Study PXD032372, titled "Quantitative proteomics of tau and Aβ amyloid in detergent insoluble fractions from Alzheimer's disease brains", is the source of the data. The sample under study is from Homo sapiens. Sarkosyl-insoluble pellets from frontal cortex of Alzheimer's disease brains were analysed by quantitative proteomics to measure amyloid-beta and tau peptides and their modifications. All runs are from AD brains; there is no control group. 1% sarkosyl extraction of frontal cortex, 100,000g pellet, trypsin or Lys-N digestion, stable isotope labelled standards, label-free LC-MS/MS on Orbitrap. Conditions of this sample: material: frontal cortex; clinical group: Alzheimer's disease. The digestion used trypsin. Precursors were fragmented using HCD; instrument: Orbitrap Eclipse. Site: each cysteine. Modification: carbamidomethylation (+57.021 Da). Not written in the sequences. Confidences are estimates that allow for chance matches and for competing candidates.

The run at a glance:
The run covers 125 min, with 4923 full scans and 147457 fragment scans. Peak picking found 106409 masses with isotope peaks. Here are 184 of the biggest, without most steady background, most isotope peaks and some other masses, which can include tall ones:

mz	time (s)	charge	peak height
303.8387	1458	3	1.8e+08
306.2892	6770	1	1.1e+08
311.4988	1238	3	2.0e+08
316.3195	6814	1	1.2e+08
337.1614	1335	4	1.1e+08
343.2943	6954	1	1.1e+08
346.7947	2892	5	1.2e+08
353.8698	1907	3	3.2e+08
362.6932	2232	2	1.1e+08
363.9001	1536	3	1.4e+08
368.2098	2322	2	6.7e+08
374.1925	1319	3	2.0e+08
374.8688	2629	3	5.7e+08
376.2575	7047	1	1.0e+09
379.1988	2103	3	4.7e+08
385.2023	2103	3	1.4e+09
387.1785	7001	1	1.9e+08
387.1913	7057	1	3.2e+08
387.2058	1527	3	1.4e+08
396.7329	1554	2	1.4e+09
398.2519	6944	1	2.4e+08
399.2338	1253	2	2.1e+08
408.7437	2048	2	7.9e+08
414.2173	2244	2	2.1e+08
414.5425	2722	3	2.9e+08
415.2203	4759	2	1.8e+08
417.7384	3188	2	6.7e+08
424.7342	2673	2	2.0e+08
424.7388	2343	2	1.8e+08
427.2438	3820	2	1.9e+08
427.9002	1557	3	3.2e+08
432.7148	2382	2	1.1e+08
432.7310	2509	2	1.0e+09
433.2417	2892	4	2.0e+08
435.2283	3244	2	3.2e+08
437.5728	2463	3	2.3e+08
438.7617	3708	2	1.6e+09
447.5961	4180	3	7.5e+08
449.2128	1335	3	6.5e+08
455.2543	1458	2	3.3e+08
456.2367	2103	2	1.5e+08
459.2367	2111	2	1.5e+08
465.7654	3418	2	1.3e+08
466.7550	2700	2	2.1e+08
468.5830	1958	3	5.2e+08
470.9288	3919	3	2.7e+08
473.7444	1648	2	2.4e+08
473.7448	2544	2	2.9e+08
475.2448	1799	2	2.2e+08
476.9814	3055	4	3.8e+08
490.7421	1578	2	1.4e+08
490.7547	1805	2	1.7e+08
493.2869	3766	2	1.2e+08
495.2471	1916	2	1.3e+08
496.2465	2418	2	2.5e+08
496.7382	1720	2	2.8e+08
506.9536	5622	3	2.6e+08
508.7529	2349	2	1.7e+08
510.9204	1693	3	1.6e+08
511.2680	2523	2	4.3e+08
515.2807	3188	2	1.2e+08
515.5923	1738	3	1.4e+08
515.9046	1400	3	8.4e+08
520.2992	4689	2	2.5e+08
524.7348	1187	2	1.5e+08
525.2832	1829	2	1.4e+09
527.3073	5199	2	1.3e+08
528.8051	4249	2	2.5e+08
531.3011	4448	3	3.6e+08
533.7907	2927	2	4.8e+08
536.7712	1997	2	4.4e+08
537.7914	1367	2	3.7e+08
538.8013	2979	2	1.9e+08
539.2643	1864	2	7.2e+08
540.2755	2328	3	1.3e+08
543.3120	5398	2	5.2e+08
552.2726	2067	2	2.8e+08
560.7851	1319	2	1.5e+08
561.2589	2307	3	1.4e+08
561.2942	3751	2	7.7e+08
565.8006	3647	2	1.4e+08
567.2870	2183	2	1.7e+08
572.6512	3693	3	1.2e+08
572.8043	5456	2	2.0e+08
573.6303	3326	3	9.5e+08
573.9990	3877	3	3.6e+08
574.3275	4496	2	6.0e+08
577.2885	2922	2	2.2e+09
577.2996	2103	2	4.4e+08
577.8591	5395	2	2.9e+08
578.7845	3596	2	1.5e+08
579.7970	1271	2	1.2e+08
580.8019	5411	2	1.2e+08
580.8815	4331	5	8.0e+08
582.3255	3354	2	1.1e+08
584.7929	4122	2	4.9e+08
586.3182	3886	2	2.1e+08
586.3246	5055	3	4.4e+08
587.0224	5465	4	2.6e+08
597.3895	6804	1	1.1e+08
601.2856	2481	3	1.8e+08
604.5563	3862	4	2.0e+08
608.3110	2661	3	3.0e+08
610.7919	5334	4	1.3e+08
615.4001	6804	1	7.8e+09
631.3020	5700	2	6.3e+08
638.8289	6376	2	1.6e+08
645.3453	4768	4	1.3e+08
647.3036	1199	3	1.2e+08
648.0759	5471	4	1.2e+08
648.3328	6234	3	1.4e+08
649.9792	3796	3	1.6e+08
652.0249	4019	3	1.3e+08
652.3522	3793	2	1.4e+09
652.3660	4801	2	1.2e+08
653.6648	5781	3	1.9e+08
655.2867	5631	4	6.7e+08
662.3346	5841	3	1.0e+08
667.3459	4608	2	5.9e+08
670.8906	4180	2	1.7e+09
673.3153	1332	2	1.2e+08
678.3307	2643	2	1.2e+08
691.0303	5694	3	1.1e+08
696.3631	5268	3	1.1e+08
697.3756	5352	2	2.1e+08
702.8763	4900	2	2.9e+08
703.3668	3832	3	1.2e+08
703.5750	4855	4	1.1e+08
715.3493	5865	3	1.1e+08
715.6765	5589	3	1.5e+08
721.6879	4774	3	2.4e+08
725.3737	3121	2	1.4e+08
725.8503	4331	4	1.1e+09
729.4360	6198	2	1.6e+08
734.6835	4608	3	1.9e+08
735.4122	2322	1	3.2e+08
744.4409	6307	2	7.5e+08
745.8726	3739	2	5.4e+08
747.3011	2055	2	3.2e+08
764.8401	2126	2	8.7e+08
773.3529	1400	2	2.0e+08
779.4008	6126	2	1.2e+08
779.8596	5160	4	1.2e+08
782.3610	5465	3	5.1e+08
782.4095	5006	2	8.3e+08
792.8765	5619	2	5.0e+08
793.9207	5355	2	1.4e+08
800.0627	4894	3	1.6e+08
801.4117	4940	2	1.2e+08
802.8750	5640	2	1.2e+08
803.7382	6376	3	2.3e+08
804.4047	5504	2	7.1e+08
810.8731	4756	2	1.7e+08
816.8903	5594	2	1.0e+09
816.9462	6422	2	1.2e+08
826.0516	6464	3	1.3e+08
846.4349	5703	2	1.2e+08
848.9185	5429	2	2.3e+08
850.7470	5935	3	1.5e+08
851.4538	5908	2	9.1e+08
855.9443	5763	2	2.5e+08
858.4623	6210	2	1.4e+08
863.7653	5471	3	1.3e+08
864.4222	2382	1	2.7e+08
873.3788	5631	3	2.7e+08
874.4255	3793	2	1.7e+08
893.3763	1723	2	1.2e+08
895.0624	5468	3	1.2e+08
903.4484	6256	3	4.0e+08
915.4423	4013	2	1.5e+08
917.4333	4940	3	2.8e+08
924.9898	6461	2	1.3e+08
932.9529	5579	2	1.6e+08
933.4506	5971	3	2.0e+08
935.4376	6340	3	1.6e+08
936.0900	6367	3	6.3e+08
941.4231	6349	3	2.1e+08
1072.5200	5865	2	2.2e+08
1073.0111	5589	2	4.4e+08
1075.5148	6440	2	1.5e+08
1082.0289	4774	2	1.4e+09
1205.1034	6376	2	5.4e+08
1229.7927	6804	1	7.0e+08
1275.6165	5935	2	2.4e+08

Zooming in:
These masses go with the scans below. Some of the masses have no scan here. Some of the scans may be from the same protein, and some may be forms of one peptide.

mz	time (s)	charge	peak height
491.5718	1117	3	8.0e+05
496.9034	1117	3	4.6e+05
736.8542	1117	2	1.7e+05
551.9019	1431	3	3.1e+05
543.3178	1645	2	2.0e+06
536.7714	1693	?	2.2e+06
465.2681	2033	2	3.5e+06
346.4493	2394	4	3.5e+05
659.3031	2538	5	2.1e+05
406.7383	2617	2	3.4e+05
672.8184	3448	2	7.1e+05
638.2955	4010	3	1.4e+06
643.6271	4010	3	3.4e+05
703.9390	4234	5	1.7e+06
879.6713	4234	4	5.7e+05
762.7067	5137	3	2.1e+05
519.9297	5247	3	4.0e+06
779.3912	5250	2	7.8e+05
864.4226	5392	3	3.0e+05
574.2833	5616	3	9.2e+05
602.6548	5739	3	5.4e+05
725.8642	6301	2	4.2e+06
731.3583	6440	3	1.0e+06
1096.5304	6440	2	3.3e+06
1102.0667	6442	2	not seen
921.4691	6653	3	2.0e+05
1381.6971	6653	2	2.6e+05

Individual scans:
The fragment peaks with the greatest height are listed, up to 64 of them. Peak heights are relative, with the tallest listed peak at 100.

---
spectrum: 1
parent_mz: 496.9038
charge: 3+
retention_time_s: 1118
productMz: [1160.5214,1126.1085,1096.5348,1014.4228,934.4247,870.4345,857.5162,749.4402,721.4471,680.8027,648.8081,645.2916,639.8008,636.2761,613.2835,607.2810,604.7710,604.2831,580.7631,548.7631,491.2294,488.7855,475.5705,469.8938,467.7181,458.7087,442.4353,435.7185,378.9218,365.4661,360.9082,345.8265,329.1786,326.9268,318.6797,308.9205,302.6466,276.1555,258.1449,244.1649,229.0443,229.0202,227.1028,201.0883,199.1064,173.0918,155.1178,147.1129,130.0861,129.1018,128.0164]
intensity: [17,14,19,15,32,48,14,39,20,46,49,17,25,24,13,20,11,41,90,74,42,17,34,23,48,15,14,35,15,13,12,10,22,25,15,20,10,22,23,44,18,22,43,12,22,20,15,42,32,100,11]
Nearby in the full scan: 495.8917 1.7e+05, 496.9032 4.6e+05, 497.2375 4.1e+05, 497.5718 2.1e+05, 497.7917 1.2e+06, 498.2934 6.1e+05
Call: KAEPEPM[+15.9949]REEEK - high, 99%
Protein: SURP and G-patch domain-containing protein 2 (SUGP2, Q8IX01)
Ions assigned:
129.1018	y1-H2O
130.0861	y1-NH3
147.1129	y1
258.1449	y2-H2O
276.1555	y2
329.1786	b3
435.7185	y7-CH4SO++
458.7087	y7-H2O++
467.7181	y7++
475.5705	p-CH4SO+++
491.2294	p-NH3+++
548.7631	y9-CH4SO++
580.7631	y9++
607.2810	b10++
613.2835	y10-CH4SO++
636.2761	y10-H2O++
645.2916	y10++
648.8081	y11-CH4SO++
680.8027	y11++
870.4345	y7-CH4SO
934.4247	y7
1160.5214	y9

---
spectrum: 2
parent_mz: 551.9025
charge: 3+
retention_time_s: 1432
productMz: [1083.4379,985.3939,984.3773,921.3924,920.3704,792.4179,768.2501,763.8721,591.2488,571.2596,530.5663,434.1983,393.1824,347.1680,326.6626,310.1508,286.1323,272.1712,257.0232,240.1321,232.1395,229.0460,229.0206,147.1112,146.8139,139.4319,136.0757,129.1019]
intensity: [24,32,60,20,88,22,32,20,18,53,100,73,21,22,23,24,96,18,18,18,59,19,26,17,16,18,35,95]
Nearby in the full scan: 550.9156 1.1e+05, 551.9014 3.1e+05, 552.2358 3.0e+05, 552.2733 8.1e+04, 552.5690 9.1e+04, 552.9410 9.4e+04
Call: SRAEM[+15.9949]YDDVHSDGR - high, 99%
Protein: SURP and G-patch domain-containing protein 2 (SUGP2, Q8IX01)
Ions assigned:
136.0757	Imm-Y
232.1395	y2
286.1323	y5++
326.6626	y6-H2O++
347.1680	y3
393.1824	y7++
434.1983	y4
530.5663	p-CH4SO+++
571.2596	y5
591.2488	b5
920.3704	b8-CH4SO
984.3773	b8
1083.4379	b9

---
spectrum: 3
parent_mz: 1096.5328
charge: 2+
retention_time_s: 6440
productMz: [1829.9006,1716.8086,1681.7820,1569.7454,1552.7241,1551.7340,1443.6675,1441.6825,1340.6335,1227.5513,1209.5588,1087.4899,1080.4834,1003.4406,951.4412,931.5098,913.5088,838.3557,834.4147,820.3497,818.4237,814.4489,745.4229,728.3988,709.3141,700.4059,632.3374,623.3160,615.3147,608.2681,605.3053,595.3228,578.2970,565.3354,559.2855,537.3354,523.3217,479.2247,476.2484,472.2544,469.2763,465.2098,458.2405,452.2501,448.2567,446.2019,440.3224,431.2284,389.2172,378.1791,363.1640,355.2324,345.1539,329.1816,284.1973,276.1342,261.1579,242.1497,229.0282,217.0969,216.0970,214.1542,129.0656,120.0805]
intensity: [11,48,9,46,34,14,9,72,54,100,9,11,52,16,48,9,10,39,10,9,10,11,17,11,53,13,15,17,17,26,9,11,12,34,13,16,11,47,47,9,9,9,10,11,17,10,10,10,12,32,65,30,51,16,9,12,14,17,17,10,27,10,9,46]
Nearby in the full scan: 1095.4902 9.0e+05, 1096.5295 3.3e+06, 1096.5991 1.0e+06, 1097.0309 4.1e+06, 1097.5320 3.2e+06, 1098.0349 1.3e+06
Call: FSQLFQTLFELETETCAK - high, 99%
Protein: SURP and G-patch domain-containing protein 2 (SUGP2, Q8IX01)
Ions assigned:
120.0805	Imm-F
214.1542	internal QL-CO
216.0970	internal SQ
217.0969	b2-H2O
242.1497	internal QL
261.1579	internal LF
276.1342	internal FQ
329.1816	internal SQL
345.1539	b3-H2O
363.1640	b3
378.1791	y3
389.2172	internal QLF
448.2567	a4
458.2405	b4-H2O
476.2484	b4
479.2247	y4
595.3228	a5
605.3053	b5-H2O
608.2681	y5
623.3160	b5
709.3141	y6
820.3497	y7-H2O
834.4147	b7-H2O
838.3557	y7
951.4412	y8
1080.4834	y9
1227.5513	y10
1340.6335	y11
1441.6825	y12
1551.7340	y13-H2O
1552.7241	y13-NH3
1569.7454	y13
1716.8086	y14
1829.9006	y15

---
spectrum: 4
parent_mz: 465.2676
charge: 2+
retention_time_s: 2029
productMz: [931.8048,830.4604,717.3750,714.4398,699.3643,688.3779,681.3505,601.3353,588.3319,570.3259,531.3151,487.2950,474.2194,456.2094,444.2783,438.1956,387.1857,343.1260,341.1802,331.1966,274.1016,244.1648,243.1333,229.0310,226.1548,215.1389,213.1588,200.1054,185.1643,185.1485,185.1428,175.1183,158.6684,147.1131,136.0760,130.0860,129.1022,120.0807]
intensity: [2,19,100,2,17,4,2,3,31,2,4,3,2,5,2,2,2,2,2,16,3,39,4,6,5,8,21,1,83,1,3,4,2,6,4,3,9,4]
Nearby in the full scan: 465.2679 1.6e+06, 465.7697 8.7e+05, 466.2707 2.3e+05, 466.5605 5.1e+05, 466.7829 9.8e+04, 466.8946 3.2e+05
Call: VIEGSLSPK - high, 99%
Protein: SURP and G-patch domain-containing protein 2 (SUGP2, Q8IX01)
Ions assigned:
129.1022	y1-H2O
130.0860	y1-NH3
147.1131	y1
185.1643	a2
213.1588	b2
215.1389	internal IE-CO
226.1548	y2-H2O
243.1333	internal IE
244.1648	y2
274.1016	internal EGS
331.1966	y3
387.1857	internal IEGS
444.2783	y4
531.3151	y5
570.3259	y6-H2O
588.3319	y6
699.3643	y7-H2O
717.3750	y7
830.4604	y8

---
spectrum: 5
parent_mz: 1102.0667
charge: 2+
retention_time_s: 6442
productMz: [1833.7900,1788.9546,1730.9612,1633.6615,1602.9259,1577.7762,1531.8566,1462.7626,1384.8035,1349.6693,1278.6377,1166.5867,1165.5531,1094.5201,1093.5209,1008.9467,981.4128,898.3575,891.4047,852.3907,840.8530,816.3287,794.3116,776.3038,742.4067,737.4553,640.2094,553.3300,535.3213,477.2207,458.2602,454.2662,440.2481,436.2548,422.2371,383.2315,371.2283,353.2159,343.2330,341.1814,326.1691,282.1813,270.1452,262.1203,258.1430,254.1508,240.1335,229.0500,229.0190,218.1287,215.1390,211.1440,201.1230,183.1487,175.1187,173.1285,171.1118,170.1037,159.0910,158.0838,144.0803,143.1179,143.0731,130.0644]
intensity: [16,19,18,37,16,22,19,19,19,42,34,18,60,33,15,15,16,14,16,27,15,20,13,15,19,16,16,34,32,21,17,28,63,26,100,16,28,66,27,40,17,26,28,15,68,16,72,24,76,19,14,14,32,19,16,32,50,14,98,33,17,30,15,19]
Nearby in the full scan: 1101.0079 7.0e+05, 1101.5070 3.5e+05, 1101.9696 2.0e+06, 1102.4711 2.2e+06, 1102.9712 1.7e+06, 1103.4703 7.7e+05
Call: TLSNPLDLALALETTN[+0.9840]SLCR - fairly high, 85%
Protein: SURP and G-patch domain-containing protein 2 (SUGP2, Q8IX01)
Ions assigned:
175.1187	y1
215.1390	b2
852.3907	y7
981.4128	y8
1094.5201	y9
1165.5531	y10
1278.6377	y11
1349.6693	y12
1462.7626	y13
1577.7762	y14

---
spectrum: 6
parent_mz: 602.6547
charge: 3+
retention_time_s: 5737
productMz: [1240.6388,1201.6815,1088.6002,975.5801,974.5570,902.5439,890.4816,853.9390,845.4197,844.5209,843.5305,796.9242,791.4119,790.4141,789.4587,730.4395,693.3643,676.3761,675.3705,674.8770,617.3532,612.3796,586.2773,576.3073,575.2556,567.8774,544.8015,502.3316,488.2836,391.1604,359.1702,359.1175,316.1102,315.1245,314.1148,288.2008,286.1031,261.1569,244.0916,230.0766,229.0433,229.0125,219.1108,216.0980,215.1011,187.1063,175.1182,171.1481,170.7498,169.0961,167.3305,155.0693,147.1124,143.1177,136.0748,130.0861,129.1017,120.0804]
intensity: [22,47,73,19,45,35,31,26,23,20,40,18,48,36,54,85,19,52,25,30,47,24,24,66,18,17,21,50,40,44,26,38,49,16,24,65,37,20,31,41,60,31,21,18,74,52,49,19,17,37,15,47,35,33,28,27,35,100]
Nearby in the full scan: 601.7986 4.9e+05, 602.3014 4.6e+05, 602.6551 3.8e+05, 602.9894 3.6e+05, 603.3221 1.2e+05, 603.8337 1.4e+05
Call: VDNEFLNMLLDKGAVK - high, 99%
Protein: SURP and G-patch domain-containing protein 2 (SUGP2, Q8IX01)
Ions assigned:
120.0804	Imm-F
129.1017	y1-H2O
130.0861	y1-NH3
147.1124	y1
187.1063	a2
215.1011	b2
359.1175	internal DNE
359.1702	internal LNM
391.1604	internal NEF
502.3316	y5
544.8015	y10++
617.3532	y6
674.8770	y12++
730.4395	y7
843.5305	y8
845.4197	y15-NH3++
853.9390	y15++
974.5570	y9
1088.6002	y10
1201.6815	y11

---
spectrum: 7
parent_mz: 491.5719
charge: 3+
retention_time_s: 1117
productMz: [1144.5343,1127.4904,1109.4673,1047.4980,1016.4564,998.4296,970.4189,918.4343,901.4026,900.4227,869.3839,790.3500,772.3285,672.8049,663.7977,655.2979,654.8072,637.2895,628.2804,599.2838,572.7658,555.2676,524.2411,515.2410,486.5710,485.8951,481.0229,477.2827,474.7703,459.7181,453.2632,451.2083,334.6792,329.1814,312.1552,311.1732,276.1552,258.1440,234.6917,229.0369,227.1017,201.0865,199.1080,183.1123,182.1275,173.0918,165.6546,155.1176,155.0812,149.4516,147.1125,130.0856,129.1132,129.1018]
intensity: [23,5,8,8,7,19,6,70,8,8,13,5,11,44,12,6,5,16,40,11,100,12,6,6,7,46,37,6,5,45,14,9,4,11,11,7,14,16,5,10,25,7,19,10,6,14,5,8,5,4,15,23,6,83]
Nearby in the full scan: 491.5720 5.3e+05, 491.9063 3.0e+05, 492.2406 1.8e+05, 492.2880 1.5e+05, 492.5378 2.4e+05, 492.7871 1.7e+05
Compared with scan 1, this peptide measures about 16.00 Da lighter. The peaks in common include that scan's b3, y1 and y2. Moved by the same mass, divided by the ion's charge: that scan's b10++ to 599.2838, y7 to 918.4343, y7++ to 459.7181, y9 to 1144.5343, y9++ to 572.7658.
Call: KAEPEPMREEEK - high, 99%
Protein: SURP and G-patch domain-containing protein 2 (SUGP2, Q8IX01)
Ions assigned:
129.1018	y1-H2O
129.1132	Imm-R
130.0856	y1-NH3
147.1125	y1
173.0918	internal AE-CO
182.1275	b2-H2O
183.1123	b2-NH3
199.1080	internal EP-CO
201.0865	internal AE
227.1017	internal EP
258.1440	y2-H2O
276.1552	y2
311.1732	b3-H2O
312.1552	b3-NH3
329.1814	b3
451.2083	y7-NH3++
459.7181	y7++
485.8951	p-NH3+++
515.2410	y8-H2O++
524.2411	y8++
555.2676	b5
572.7658	y9++
599.2838	b10++
628.2804	y10-H2O++
637.2895	y10++
654.8072	b11-H2O++
655.2979	b11-NH3++
663.7977	b11++
672.8049	y11++
772.3285	internal PMREEE
900.4227	y7-H2O
901.4026	y7-NH3
918.4343	y7
1047.4980	y8
1127.4904	y9-NH3
1144.5343	y9

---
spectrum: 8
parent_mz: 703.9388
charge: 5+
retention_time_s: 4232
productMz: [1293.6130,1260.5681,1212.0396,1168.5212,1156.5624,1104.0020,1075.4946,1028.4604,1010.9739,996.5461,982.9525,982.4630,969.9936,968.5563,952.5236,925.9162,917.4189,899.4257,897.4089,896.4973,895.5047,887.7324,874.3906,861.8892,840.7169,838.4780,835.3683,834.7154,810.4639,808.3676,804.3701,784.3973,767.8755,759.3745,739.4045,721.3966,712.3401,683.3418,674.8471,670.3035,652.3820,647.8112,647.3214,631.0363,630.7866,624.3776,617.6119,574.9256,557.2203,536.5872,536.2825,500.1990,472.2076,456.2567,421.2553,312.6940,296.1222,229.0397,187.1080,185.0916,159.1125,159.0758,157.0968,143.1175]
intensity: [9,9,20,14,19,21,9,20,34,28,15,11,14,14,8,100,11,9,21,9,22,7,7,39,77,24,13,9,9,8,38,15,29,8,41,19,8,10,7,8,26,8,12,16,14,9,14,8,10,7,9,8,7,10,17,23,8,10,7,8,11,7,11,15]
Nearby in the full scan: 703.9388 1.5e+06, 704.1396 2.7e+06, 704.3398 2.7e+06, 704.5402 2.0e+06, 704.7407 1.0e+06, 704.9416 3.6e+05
Call: GIREPVSVGTPSEGEGLGADGQEHKEDTFDVFR - high, 99%
Protein: SURP and G-patch domain-containing protein 2 (SUGP2, Q8IX01)
Ions assigned:
143.1175	a2
157.0968	internal VG
159.0758	internal GT
159.1125	internal VS-CO
185.0916	internal PS
187.1080	internal VS
421.2553	y3
456.2567	b4
500.1990	internal PSEGE
536.2825	y4
536.5872	y13+++
557.2203	internal PSEGEG
574.9256	y14+++
617.6119	y16+++
647.3214	y10++
652.3820	b6
674.8471	b14-H2O++
683.3418	y5
721.3966	b7-H2O
739.4045	b7
767.8755	b16-H2O++
784.3973	y6
804.3701	y13++
808.3676	y22+++
838.4780	b8
840.7169	y23+++
861.8892	y14++
874.3906	y24+++
895.5047	b9
897.4089	y15++
899.4257	y7
917.4189	y16-NH3++
925.9162	y16++
968.5563	a10
982.4630	y17++
996.5461	b10
1010.9739	y18++
1028.4604	y8
1075.4946	y19++
1104.0020	y20++
1156.5624	y9
1168.5212	y21++
1212.0396	y22++
1260.5681	y23++
1293.6130	y10

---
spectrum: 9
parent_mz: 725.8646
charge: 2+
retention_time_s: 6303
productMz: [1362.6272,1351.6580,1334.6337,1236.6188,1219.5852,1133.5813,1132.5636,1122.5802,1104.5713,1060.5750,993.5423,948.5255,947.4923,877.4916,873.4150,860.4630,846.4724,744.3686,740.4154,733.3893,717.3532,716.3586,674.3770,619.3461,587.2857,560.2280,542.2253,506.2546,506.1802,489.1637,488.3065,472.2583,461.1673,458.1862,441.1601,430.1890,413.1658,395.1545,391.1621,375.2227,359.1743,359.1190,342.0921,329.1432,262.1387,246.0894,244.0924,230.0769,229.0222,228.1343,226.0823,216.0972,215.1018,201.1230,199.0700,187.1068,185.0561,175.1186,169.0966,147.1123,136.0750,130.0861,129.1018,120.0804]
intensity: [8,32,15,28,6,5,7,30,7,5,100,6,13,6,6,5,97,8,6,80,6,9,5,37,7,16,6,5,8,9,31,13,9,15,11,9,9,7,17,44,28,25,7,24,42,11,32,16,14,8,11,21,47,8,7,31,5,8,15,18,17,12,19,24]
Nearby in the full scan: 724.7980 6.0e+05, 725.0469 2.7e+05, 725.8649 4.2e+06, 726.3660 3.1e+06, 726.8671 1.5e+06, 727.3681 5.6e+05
Compared with scan 6, this peptide measures about 355.23 Da lighter. Shared peaks include that scan's b2 and y1. Shifted by that mass: that scan's y8 to 488.3065 (y4 here), y10 to 733.3893 (y6 here), y11 to 846.4724 (y7 here).
Call: VDNEFLNMLLDK - high, 99%
Protein: SURP and G-patch domain-containing protein 2 (SUGP2, Q8IX01)
Ions assigned:
120.0804	Imm-F
129.1018	y1-H2O
130.0861	y1-NH3
147.1123	y1
187.1068	a2
215.1018	b2
216.0972	internal NE-CO
226.0823	internal NE-H2O
228.1343	internal LN
230.0769	internal DN
244.0924	internal NE
246.0894	internal NM
262.1387	y2
329.1432	b3
359.1190	internal DNE
359.1743	internal LNM
375.2227	y3
391.1621	internal NEF
430.1890	a4
441.1601	b4-NH3
458.1862	b4
472.2583	internal LNML
488.3065	y4
619.3461	y5
716.3586	y6-NH3
717.3532	p-NH3++
733.3893	y6
846.4724	y7
993.5423	y8
1104.5713	y9-H2O
1122.5802	y9
1236.6188	y10
1334.6337	y11-NH3
1351.6580	y11

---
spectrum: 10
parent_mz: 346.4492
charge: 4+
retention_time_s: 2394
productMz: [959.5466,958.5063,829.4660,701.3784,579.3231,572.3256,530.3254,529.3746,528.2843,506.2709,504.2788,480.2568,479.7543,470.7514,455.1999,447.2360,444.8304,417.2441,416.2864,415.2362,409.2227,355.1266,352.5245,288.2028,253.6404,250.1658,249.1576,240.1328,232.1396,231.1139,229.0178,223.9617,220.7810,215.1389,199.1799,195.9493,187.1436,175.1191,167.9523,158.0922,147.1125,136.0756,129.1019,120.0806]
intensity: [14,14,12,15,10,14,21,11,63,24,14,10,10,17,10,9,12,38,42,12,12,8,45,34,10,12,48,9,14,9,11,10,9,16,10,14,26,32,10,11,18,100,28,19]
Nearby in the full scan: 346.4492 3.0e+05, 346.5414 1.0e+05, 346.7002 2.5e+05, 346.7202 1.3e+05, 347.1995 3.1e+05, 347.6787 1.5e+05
Call: ILTPEKEHFIR - high, 99%
Protein: Myosin phosphatase Rho-interacting protein (MPRIP, Q6WCQ1)
Ions assigned:
120.0806	Imm-F
158.0922	y1-NH3
175.1191	y1
199.1799	a2
288.2028	y2
352.5245	y8+++
415.2362	y6++
470.7514	y7-H2O++
479.7543	y7++
480.2568	y7++ iso1
528.2843	y8++
572.3256	y4
701.3784	y5
829.4660	y6
958.5063	y7

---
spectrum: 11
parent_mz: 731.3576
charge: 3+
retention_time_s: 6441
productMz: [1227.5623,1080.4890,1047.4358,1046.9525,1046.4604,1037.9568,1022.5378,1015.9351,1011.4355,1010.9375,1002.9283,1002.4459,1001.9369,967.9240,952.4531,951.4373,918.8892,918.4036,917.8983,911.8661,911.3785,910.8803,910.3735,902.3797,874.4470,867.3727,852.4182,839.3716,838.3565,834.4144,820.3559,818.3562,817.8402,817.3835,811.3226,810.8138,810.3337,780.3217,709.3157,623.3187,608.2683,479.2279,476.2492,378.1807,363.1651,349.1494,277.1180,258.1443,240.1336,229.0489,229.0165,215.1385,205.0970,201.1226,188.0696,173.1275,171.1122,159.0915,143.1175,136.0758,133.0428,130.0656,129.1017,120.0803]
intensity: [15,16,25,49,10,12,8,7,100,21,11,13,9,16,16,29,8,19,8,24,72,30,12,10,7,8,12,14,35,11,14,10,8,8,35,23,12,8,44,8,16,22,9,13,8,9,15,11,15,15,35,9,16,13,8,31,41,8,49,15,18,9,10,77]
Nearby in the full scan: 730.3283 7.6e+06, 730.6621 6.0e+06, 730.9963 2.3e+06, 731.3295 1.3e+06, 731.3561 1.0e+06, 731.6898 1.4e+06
Same neutral mass as scan 3, at another charge and at about the same time. The peaks in common include scan 3's y3, y4, y5, y6, y7, y8, y9 and y10.
Call: FSQLFQTLFELETETCAK - high, 99%
Protein: SURP and G-patch domain-containing protein 2 (SUGP2, Q8IX01)
Ions assigned:
120.0803	Imm-F
129.1017	y1-H2O
133.0428	Imm-C(cam)
201.1226	y2-NH3
363.1651	b3
378.1807	y3
476.2492	b4
479.2279	y4
608.2683	y5
623.3187	b5
709.3157	y6
820.3559	y7-H2O
834.4144	b7-H2O
838.3565	y7
852.4182	b7
951.4373	y8
1080.4890	y9
1227.5623	y10

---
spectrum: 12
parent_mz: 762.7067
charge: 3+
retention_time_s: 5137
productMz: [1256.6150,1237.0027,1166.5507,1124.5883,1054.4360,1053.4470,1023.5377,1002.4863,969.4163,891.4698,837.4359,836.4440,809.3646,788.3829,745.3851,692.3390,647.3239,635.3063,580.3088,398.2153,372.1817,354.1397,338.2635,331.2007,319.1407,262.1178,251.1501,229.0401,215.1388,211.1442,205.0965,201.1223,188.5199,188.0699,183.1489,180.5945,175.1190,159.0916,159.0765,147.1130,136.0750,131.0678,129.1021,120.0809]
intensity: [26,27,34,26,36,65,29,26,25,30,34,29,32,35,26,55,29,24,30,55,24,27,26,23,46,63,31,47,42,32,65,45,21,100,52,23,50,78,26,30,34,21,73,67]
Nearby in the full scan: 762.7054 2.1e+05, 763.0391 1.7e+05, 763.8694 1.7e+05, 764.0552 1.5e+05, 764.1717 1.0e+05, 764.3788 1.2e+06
Call: ESHLLNDEDLTQAKPIYGGW - high, 99%
Protein: Myosin phosphatase Rho-interacting protein (MPRIP, Q6WCQ1)
Ions assigned:
136.0750	Imm-Y
159.0916	Imm-W
205.0965	y1
262.1178	y2
319.1407	y3
354.1397	b3
580.3088	b5
692.3390	y6
891.4698	y8
1053.4470	b9

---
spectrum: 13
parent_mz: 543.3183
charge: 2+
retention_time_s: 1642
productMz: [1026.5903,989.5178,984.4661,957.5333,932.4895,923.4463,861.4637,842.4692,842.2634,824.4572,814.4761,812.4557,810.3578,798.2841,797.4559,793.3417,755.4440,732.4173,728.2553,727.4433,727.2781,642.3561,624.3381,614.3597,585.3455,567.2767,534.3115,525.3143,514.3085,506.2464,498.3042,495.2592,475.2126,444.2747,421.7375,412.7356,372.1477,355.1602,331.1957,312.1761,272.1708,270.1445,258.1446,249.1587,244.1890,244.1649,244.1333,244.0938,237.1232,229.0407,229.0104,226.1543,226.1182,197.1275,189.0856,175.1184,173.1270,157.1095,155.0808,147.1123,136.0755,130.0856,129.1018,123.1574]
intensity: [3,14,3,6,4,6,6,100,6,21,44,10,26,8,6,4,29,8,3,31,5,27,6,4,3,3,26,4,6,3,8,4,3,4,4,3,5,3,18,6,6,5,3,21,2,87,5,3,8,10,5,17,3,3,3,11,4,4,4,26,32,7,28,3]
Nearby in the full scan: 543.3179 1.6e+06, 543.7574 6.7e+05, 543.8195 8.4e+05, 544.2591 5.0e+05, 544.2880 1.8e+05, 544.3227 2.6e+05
Relative to scan 4, the neutral mass is about 156.10 Da heavier. Recurring here: scan 4's y1, y2, y3 and y4.
Call: RVIEGSLSPK - high, 99%
Protein: SURP and G-patch domain-containing protein 2 (SUGP2, Q8IX01)
Ions assigned:
129.1018	y1-H2O
130.0856	y1-NH3
147.1123	y1
226.1543	y2-H2O
244.1649	y2
258.1446	internal GSL
331.1957	y3
412.7356	b8-H2O++
421.7375	b8++
444.2747	y4
498.3042	b4
534.3115	p-H2O++
614.3597	a6
624.3381	b6-H2O
642.3561	b6
727.4433	a7
755.4440	b7
812.4557	y8-H2O
814.4761	a8
824.4572	b8-H2O
842.4692	b8

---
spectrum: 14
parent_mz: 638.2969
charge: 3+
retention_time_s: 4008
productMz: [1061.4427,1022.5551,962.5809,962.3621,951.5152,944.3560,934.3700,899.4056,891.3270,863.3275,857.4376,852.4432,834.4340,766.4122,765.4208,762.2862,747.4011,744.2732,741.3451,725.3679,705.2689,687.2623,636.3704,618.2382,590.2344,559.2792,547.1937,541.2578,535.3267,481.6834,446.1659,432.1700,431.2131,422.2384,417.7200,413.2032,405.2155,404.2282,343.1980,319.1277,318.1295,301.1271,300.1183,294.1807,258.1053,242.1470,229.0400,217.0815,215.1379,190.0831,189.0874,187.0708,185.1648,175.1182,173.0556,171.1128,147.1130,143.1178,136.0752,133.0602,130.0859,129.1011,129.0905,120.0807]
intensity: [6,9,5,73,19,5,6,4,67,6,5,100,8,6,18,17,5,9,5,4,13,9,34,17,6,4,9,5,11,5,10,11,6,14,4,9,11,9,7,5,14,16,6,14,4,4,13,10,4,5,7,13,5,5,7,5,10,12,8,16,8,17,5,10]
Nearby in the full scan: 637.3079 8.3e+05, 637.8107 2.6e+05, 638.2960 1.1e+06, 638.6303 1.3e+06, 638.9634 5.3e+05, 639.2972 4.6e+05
Call: YHMDASGEAVSETLQFK - high, 99%
Protein: SURP and G-patch domain-containing protein 2 (SUGP2, Q8IX01)
Ions assigned:
120.0807	Imm-F
129.1011	y1-H2O
130.0859	y1-NH3
136.0752	Imm-Y
143.1178	internal AV-CO
147.1130	y1
171.1128	internal AV
187.0708	internal DA
189.0874	internal SE-CO
215.1379	internal TL
217.0815	internal SE
242.1470	internal LQ
294.1807	y2
300.1183	internal SET-H2O
301.1271	b2
318.1295	internal SET
343.1980	internal TLQ
404.2282	y3-H2O
405.2155	y3-NH3
417.7200	y7-H2O++
422.2384	y3
431.2131	internal SETL
432.1700	b3
446.1659	b8++
481.6834	b9++
535.3267	y4
547.1937	b4
590.2344	a5
618.2382	b5
636.3704	y5
687.2623	b6-H2O
705.2689	b6
741.3451	y14++
744.2732	b7-H2O
747.4011	y6-H2O
762.2862	b7
765.4208	y6
834.4340	y7-H2O
852.4432	y7
863.3275	a8
891.3270	b8
934.3700	a9
944.3560	b9-H2O
951.5152	y8
962.3621	b9
1022.5551	y9
1061.4427	b10

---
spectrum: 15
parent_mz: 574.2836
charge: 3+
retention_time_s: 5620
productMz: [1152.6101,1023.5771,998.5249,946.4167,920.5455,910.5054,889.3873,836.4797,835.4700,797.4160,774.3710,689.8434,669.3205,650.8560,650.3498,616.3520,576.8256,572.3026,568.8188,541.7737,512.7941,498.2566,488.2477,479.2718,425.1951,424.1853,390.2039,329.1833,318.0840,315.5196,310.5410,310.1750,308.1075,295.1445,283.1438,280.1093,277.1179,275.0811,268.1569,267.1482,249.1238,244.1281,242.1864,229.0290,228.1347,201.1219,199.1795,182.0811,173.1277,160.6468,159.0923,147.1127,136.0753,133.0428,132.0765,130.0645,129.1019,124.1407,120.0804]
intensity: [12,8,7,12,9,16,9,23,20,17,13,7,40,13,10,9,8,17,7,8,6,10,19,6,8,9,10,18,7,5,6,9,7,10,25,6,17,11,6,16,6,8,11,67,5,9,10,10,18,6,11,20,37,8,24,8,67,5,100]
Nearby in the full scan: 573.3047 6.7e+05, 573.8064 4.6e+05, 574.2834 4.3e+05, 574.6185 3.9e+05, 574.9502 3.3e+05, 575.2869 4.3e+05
Call: NCFFEIIKPFDKY - high, 99%
Protein: SURP and G-patch domain-containing protein 2 (SUGP2, Q8IX01)
Ions assigned:
120.0804	Imm-F
133.0428	Imm-C(cam)
136.0753	Imm-Y
182.0811	y1
275.0811	b2
310.1750	y2
390.2039	y6-H2O++
424.1853	internal FFE
425.1951	y3
488.2477	internal KPFD
576.8256	y9++
650.3498	y10++
650.8560	y10++ iso1
669.3205	y5
797.4160	y6
910.5054	y7
1023.5771	y8
1152.6101	y9

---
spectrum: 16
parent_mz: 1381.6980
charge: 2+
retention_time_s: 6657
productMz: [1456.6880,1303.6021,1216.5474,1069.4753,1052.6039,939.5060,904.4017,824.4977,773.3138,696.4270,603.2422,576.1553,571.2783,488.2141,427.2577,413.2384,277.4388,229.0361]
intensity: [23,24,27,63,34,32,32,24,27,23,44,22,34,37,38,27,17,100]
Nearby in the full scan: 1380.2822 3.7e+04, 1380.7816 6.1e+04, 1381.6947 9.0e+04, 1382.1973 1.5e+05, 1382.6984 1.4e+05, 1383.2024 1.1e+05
Call: ILEAVGLQDIAPSPAAFPNFEDSTLF - fairly high, 90%
Protein: SURP and G-patch domain-containing protein 2 (SUGP2, Q8IX01)
Ions assigned:
413.2384	internal LEAV
427.2577	b4
488.2141	internal PNFE
603.2422	internal PNFED
696.4270	b7
824.4977	b8
939.5060	b9
1052.6039	b10
1069.4753	y9
1216.5474	y10

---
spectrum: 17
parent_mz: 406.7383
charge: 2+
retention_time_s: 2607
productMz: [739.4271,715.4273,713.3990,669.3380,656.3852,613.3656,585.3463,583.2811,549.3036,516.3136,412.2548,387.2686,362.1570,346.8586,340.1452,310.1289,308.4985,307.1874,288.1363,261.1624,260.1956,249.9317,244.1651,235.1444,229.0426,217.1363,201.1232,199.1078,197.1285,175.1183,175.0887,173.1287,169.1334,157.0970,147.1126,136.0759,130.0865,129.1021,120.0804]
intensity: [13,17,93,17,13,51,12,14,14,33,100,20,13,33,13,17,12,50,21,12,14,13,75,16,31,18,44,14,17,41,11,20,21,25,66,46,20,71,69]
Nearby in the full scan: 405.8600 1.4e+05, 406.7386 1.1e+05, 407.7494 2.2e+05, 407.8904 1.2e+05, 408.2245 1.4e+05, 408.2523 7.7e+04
Call: VGMIPAPK - high, 99%
Protein: SURP and G-patch domain-containing protein 2 (SUGP2, Q8IX01)
Ions assigned:
129.1021	a2
130.0865	y1-NH3
147.1126	y1
157.0970	b2
244.1651	y2
288.1363	b3
412.2548	y4
656.3852	y6
713.3990	y7

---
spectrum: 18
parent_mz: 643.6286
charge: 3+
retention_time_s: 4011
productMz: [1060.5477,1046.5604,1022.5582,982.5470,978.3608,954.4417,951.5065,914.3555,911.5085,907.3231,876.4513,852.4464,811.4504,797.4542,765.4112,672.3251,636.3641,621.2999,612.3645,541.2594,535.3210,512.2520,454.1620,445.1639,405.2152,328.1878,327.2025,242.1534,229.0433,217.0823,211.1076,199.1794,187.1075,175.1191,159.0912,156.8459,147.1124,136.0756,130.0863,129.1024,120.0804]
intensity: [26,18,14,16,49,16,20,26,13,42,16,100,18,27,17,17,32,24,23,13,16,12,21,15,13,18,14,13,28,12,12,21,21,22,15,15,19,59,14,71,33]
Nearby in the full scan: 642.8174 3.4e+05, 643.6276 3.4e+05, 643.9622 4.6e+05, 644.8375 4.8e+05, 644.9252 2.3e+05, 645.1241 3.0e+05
Compared with scan 14, the neutral mass is about 16.00 Da heavier. Recurring here: scan 14's y1, y4, y5, y6, y7, y8 and y9. Moved by the same mass, divided by the ion's charge: scan 14's b8 to 907.3231, b8++ to 454.1620, b9 to 978.3608.
Call: YHM[+15.9949]DASGEAVSETLQFK - fairly high, 90%
Protein: SURP and G-patch domain-containing protein 2 (SUGP2, Q8IX01)
Ions assigned:
120.0804	Imm-F
129.1024	y1-H2O
130.0863	y1-NH3
136.0756	Imm-Y
147.1124	y1
187.1075	internal VS
217.0823	internal SE
405.2152	y3-NH3
445.1639	b8-H2O++
454.1620	b8++
535.3210	y4
636.3641	y5
765.4112	y6
852.4464	y7
907.3231	b8
914.3555	b9-CH4SO
951.5065	y8
978.3608	b9
1022.5582	y9

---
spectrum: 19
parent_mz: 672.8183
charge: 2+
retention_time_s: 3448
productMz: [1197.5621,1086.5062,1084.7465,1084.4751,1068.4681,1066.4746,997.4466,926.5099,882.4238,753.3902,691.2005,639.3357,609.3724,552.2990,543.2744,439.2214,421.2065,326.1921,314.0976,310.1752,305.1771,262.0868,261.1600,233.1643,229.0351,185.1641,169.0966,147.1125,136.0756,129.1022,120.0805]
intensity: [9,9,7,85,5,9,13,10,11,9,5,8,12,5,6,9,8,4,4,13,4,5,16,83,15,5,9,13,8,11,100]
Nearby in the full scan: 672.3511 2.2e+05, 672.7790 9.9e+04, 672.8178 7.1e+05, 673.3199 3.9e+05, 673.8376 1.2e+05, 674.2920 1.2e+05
Call: FLSDENSLEYK - high, 99%
Protein: SURP and G-patch domain-containing protein 2 (SUGP2, Q8IX01)
Ions assigned:
120.0805	Imm-F
129.1022	y1-H2O
136.0756	Imm-Y
147.1125	y1
233.1643	a2
261.1600	b2
310.1752	y2
421.2065	y3-H2O
439.2214	y3
552.2990	y4
639.3357	y5
882.4238	y7
997.4466	y8
1066.4746	y9-H2O
1084.4751	y9
1197.5621	y10

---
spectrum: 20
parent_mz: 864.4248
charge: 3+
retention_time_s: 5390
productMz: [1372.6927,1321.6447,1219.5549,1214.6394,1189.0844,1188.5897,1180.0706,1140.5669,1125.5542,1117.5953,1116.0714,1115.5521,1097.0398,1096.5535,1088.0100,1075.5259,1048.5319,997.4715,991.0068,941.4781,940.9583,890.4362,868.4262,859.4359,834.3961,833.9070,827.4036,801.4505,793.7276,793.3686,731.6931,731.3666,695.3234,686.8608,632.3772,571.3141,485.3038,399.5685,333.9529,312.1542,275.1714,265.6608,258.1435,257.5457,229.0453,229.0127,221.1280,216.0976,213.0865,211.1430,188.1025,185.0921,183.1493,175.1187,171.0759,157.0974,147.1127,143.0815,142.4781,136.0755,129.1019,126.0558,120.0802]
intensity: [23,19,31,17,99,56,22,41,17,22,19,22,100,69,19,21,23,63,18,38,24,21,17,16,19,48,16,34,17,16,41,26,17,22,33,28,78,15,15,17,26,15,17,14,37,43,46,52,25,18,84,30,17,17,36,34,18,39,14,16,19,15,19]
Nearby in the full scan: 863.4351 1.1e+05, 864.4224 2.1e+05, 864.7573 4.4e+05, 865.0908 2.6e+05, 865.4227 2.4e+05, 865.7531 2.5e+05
Call: none found

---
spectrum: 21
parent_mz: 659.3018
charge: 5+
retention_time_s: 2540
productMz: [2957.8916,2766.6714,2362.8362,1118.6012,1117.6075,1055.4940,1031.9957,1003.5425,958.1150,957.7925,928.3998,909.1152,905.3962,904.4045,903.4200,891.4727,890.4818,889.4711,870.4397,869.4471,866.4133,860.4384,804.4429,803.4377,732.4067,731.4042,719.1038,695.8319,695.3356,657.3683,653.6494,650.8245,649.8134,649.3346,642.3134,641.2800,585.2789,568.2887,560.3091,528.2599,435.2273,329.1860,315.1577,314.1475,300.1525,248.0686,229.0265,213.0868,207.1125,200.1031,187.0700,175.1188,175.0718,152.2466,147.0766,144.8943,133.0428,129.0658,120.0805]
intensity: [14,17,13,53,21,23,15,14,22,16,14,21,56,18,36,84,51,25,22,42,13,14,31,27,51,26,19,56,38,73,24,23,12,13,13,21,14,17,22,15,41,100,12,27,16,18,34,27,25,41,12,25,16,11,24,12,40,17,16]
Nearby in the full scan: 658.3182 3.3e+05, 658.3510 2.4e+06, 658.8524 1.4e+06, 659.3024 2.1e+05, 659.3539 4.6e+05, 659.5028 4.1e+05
Call: SSCSFETCPRPTEKQEAELGEPDPEQKR - fairly high, 90%
Protein: Myosin phosphatase Rho-interacting protein (MPRIP, Q6WCQ1)
Ions assigned:
120.0805	Imm-F
133.0428	Imm-C(cam)
147.0766	a2
175.0718	b2
175.1188	y1
300.1525	internal ELG
329.1860	y5++
435.2273	y7++
528.2599	y9++
560.3091	y4
657.3683	y5
695.3356	internal PDPEQK
869.4471	y7
957.7925	y24+++
1031.9957	y18-H2O++

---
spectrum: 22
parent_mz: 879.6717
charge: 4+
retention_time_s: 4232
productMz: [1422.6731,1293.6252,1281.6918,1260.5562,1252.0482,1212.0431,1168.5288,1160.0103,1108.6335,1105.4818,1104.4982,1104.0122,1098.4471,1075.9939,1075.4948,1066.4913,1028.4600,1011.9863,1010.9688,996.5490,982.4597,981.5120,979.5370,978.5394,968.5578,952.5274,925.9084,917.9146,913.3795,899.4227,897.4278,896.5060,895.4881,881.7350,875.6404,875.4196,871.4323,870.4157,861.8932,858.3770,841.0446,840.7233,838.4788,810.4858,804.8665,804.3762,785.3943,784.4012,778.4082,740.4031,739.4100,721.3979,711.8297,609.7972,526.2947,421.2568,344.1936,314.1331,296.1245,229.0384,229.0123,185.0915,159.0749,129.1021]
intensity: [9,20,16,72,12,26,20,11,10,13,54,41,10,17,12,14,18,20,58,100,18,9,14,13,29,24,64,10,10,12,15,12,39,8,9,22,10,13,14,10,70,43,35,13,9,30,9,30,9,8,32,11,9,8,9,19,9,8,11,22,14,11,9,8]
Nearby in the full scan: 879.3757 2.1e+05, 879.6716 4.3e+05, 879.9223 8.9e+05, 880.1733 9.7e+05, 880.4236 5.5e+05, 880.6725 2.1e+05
The same neutral mass as scan 8, in a different charge state and at about the same time. The peaks in common include scan 8's y17++, y18++, y19++, y20++, y21++, y22++, y23++ and y23+++.
Call: GIREPVSVGTPSEGEGLGADGQEHKEDTFDVFR - high, 99%
Protein: SURP and G-patch domain-containing protein 2 (SUGP2, Q8IX01)
Ions assigned:
159.0749	internal GT
185.0915	internal PS
296.1245	internal PSE-H2O
314.1331	internal PSE
421.2568	y3
711.8297	y11++
721.3979	b7-H2O
739.4100	b7
784.4012	y6
804.3762	y13++
810.4858	a8
838.4788	b8
840.7233	y23+++
861.8932	y14++
875.4196	p-NH3++++
895.4881	b9
899.4227	y7
925.9084	y16++
968.5578	a10
978.5394	b10-H2O
979.5370	b10-NH3
982.4597	y17++
996.5490	b10
1010.9688	y18++
1028.4600	y8
1066.4913	y19-H2O++
1075.4948	y19++
1075.9939	y19++ iso1
1104.0122	y20++
1160.0103	y21-NH3++
1168.5288	y21++
1212.0431	y22++
1252.0482	y23-NH3++
1260.5562	y23++
1293.6252	y10
1422.6731	y11

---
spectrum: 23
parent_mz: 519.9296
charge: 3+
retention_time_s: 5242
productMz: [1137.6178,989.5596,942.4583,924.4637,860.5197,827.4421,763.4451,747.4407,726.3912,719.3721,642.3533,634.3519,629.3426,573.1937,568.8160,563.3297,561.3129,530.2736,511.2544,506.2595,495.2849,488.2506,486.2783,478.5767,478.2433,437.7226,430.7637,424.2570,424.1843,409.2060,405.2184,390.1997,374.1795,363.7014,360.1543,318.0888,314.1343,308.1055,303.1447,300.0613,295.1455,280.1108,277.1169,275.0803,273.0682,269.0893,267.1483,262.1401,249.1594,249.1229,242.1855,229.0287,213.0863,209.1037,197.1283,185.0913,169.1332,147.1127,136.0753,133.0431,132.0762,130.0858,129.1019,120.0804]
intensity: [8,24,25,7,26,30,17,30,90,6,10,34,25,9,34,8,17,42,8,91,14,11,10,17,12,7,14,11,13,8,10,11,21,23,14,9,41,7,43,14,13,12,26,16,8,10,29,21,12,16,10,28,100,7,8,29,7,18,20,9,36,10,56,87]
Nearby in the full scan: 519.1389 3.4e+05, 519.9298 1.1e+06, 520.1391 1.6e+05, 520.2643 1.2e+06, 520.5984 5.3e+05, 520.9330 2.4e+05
Against scan 15, the neutral mass is about 163.06 Da lighter. Shared peaks include that scan's b2. Shifted by that mass: scan 15's y2 to 147.1127 (y1 here), y3 to 262.1401 (y2 here), y5 to 506.2595 (y4 here), y6 to 634.3519 (y5 here), y7 to 747.4407 (y6 here).
Call: NCFFEIIKPFDK - high, 99%
Protein: SURP and G-patch domain-containing protein 2 (SUGP2, Q8IX01)
Ions assigned:
120.0804	Imm-F
129.1019	y1-H2O
130.0858	y1-NH3
133.0431	Imm-C(cam)
147.1127	y1
262.1401	y2
275.0803	b2
360.1543	internal PFD
390.1997	internal FEI
409.2060	y3
424.1843	internal FFE
430.7637	y7++
486.2783	y8-H2O++
488.2506	y4-H2O
495.2849	y8++
506.2595	y4
568.8160	y9++
634.3519	y5
642.3533	y10++
747.4407	y6
860.5197	y7
989.5596	y8

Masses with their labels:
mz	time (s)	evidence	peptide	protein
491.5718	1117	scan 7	KAEPEPMREEEK	SUGP2
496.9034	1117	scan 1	KAEPEPM[+15.9949]REEEK	SUGP2
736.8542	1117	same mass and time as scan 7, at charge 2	KAEPEPMREEEK	SUGP2
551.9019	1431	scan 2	SRAEM[+15.9949]YDDVHSDGR	SUGP2
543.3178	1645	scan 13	RVIEGSLSPK	SUGP2
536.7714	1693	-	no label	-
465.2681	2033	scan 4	VIEGSLSPK	SUGP2
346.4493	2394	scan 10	ILTPEKEHFIR	MPRIP
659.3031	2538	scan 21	SSCSFETCPRPTEKQEAELGEPDPEQKR	MPRIP
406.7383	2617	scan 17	VGMIPAPK	SUGP2
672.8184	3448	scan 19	FLSDENSLEYK	SUGP2
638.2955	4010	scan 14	YHMDASGEAVSETLQFK	SUGP2
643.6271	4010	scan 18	YHM[+15.9949]DASGEAVSETLQFK	SUGP2
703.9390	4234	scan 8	GIREPVSVGTPSEGEGLGADGQEHKEDTFDVFR	SUGP2
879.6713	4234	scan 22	GIREPVSVGTPSEGEGLGADGQEHKEDTFDVFR	SUGP2
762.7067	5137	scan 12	ESHLLNDEDLTQAKPIYGGW	MPRIP
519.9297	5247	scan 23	NCFFEIIKPFDK	SUGP2
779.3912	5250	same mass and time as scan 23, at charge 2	NCFFEIIKPFDK	SUGP2
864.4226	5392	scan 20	no label	-
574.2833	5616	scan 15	NCFFEIIKPFDKY	SUGP2
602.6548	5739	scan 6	VDNEFLNMLLDKGAVK	SUGP2
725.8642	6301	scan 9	VDNEFLNMLLDK	SUGP2
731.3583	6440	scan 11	FSQLFQTLFELETETCAK	SUGP2
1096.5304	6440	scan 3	FSQLFQTLFELETETCAK	SUGP2
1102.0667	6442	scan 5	TLSNPLDLALALETTN[+0.9840]SLCR	SUGP2
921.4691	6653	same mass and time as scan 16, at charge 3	ILEAVGLQDIAPSPAAFPNFEDSTLF	SUGP2
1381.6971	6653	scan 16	ILEAVGLQDIAPSPAAFPNFEDSTLF	SUGP2

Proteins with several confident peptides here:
- Scans 1, 2, 3, 4, 5, 6, 7, 8, 9, 11, 13, 14, 15, 16, 17, 18, 19, 22 and 23: 15 peptides of SURP and G-patch domain-containing protein 2 (SUGP2, Q8IX01). These scans cover residues 22-38, 49-62, 347-364, 398-413, 416-428, 458-477, 498-523, 546-557, 596-605, 618-628, 960-967 and 1036-1068 of its 1082 residues.
- Scans 10, 12 and 21: 3 peptides of Myosin phosphatase Rho-interacting protein (MPRIP, Q6WCQ1). These scans cover residues 30-49, 121-131 and 501-528 of its 1025 residues.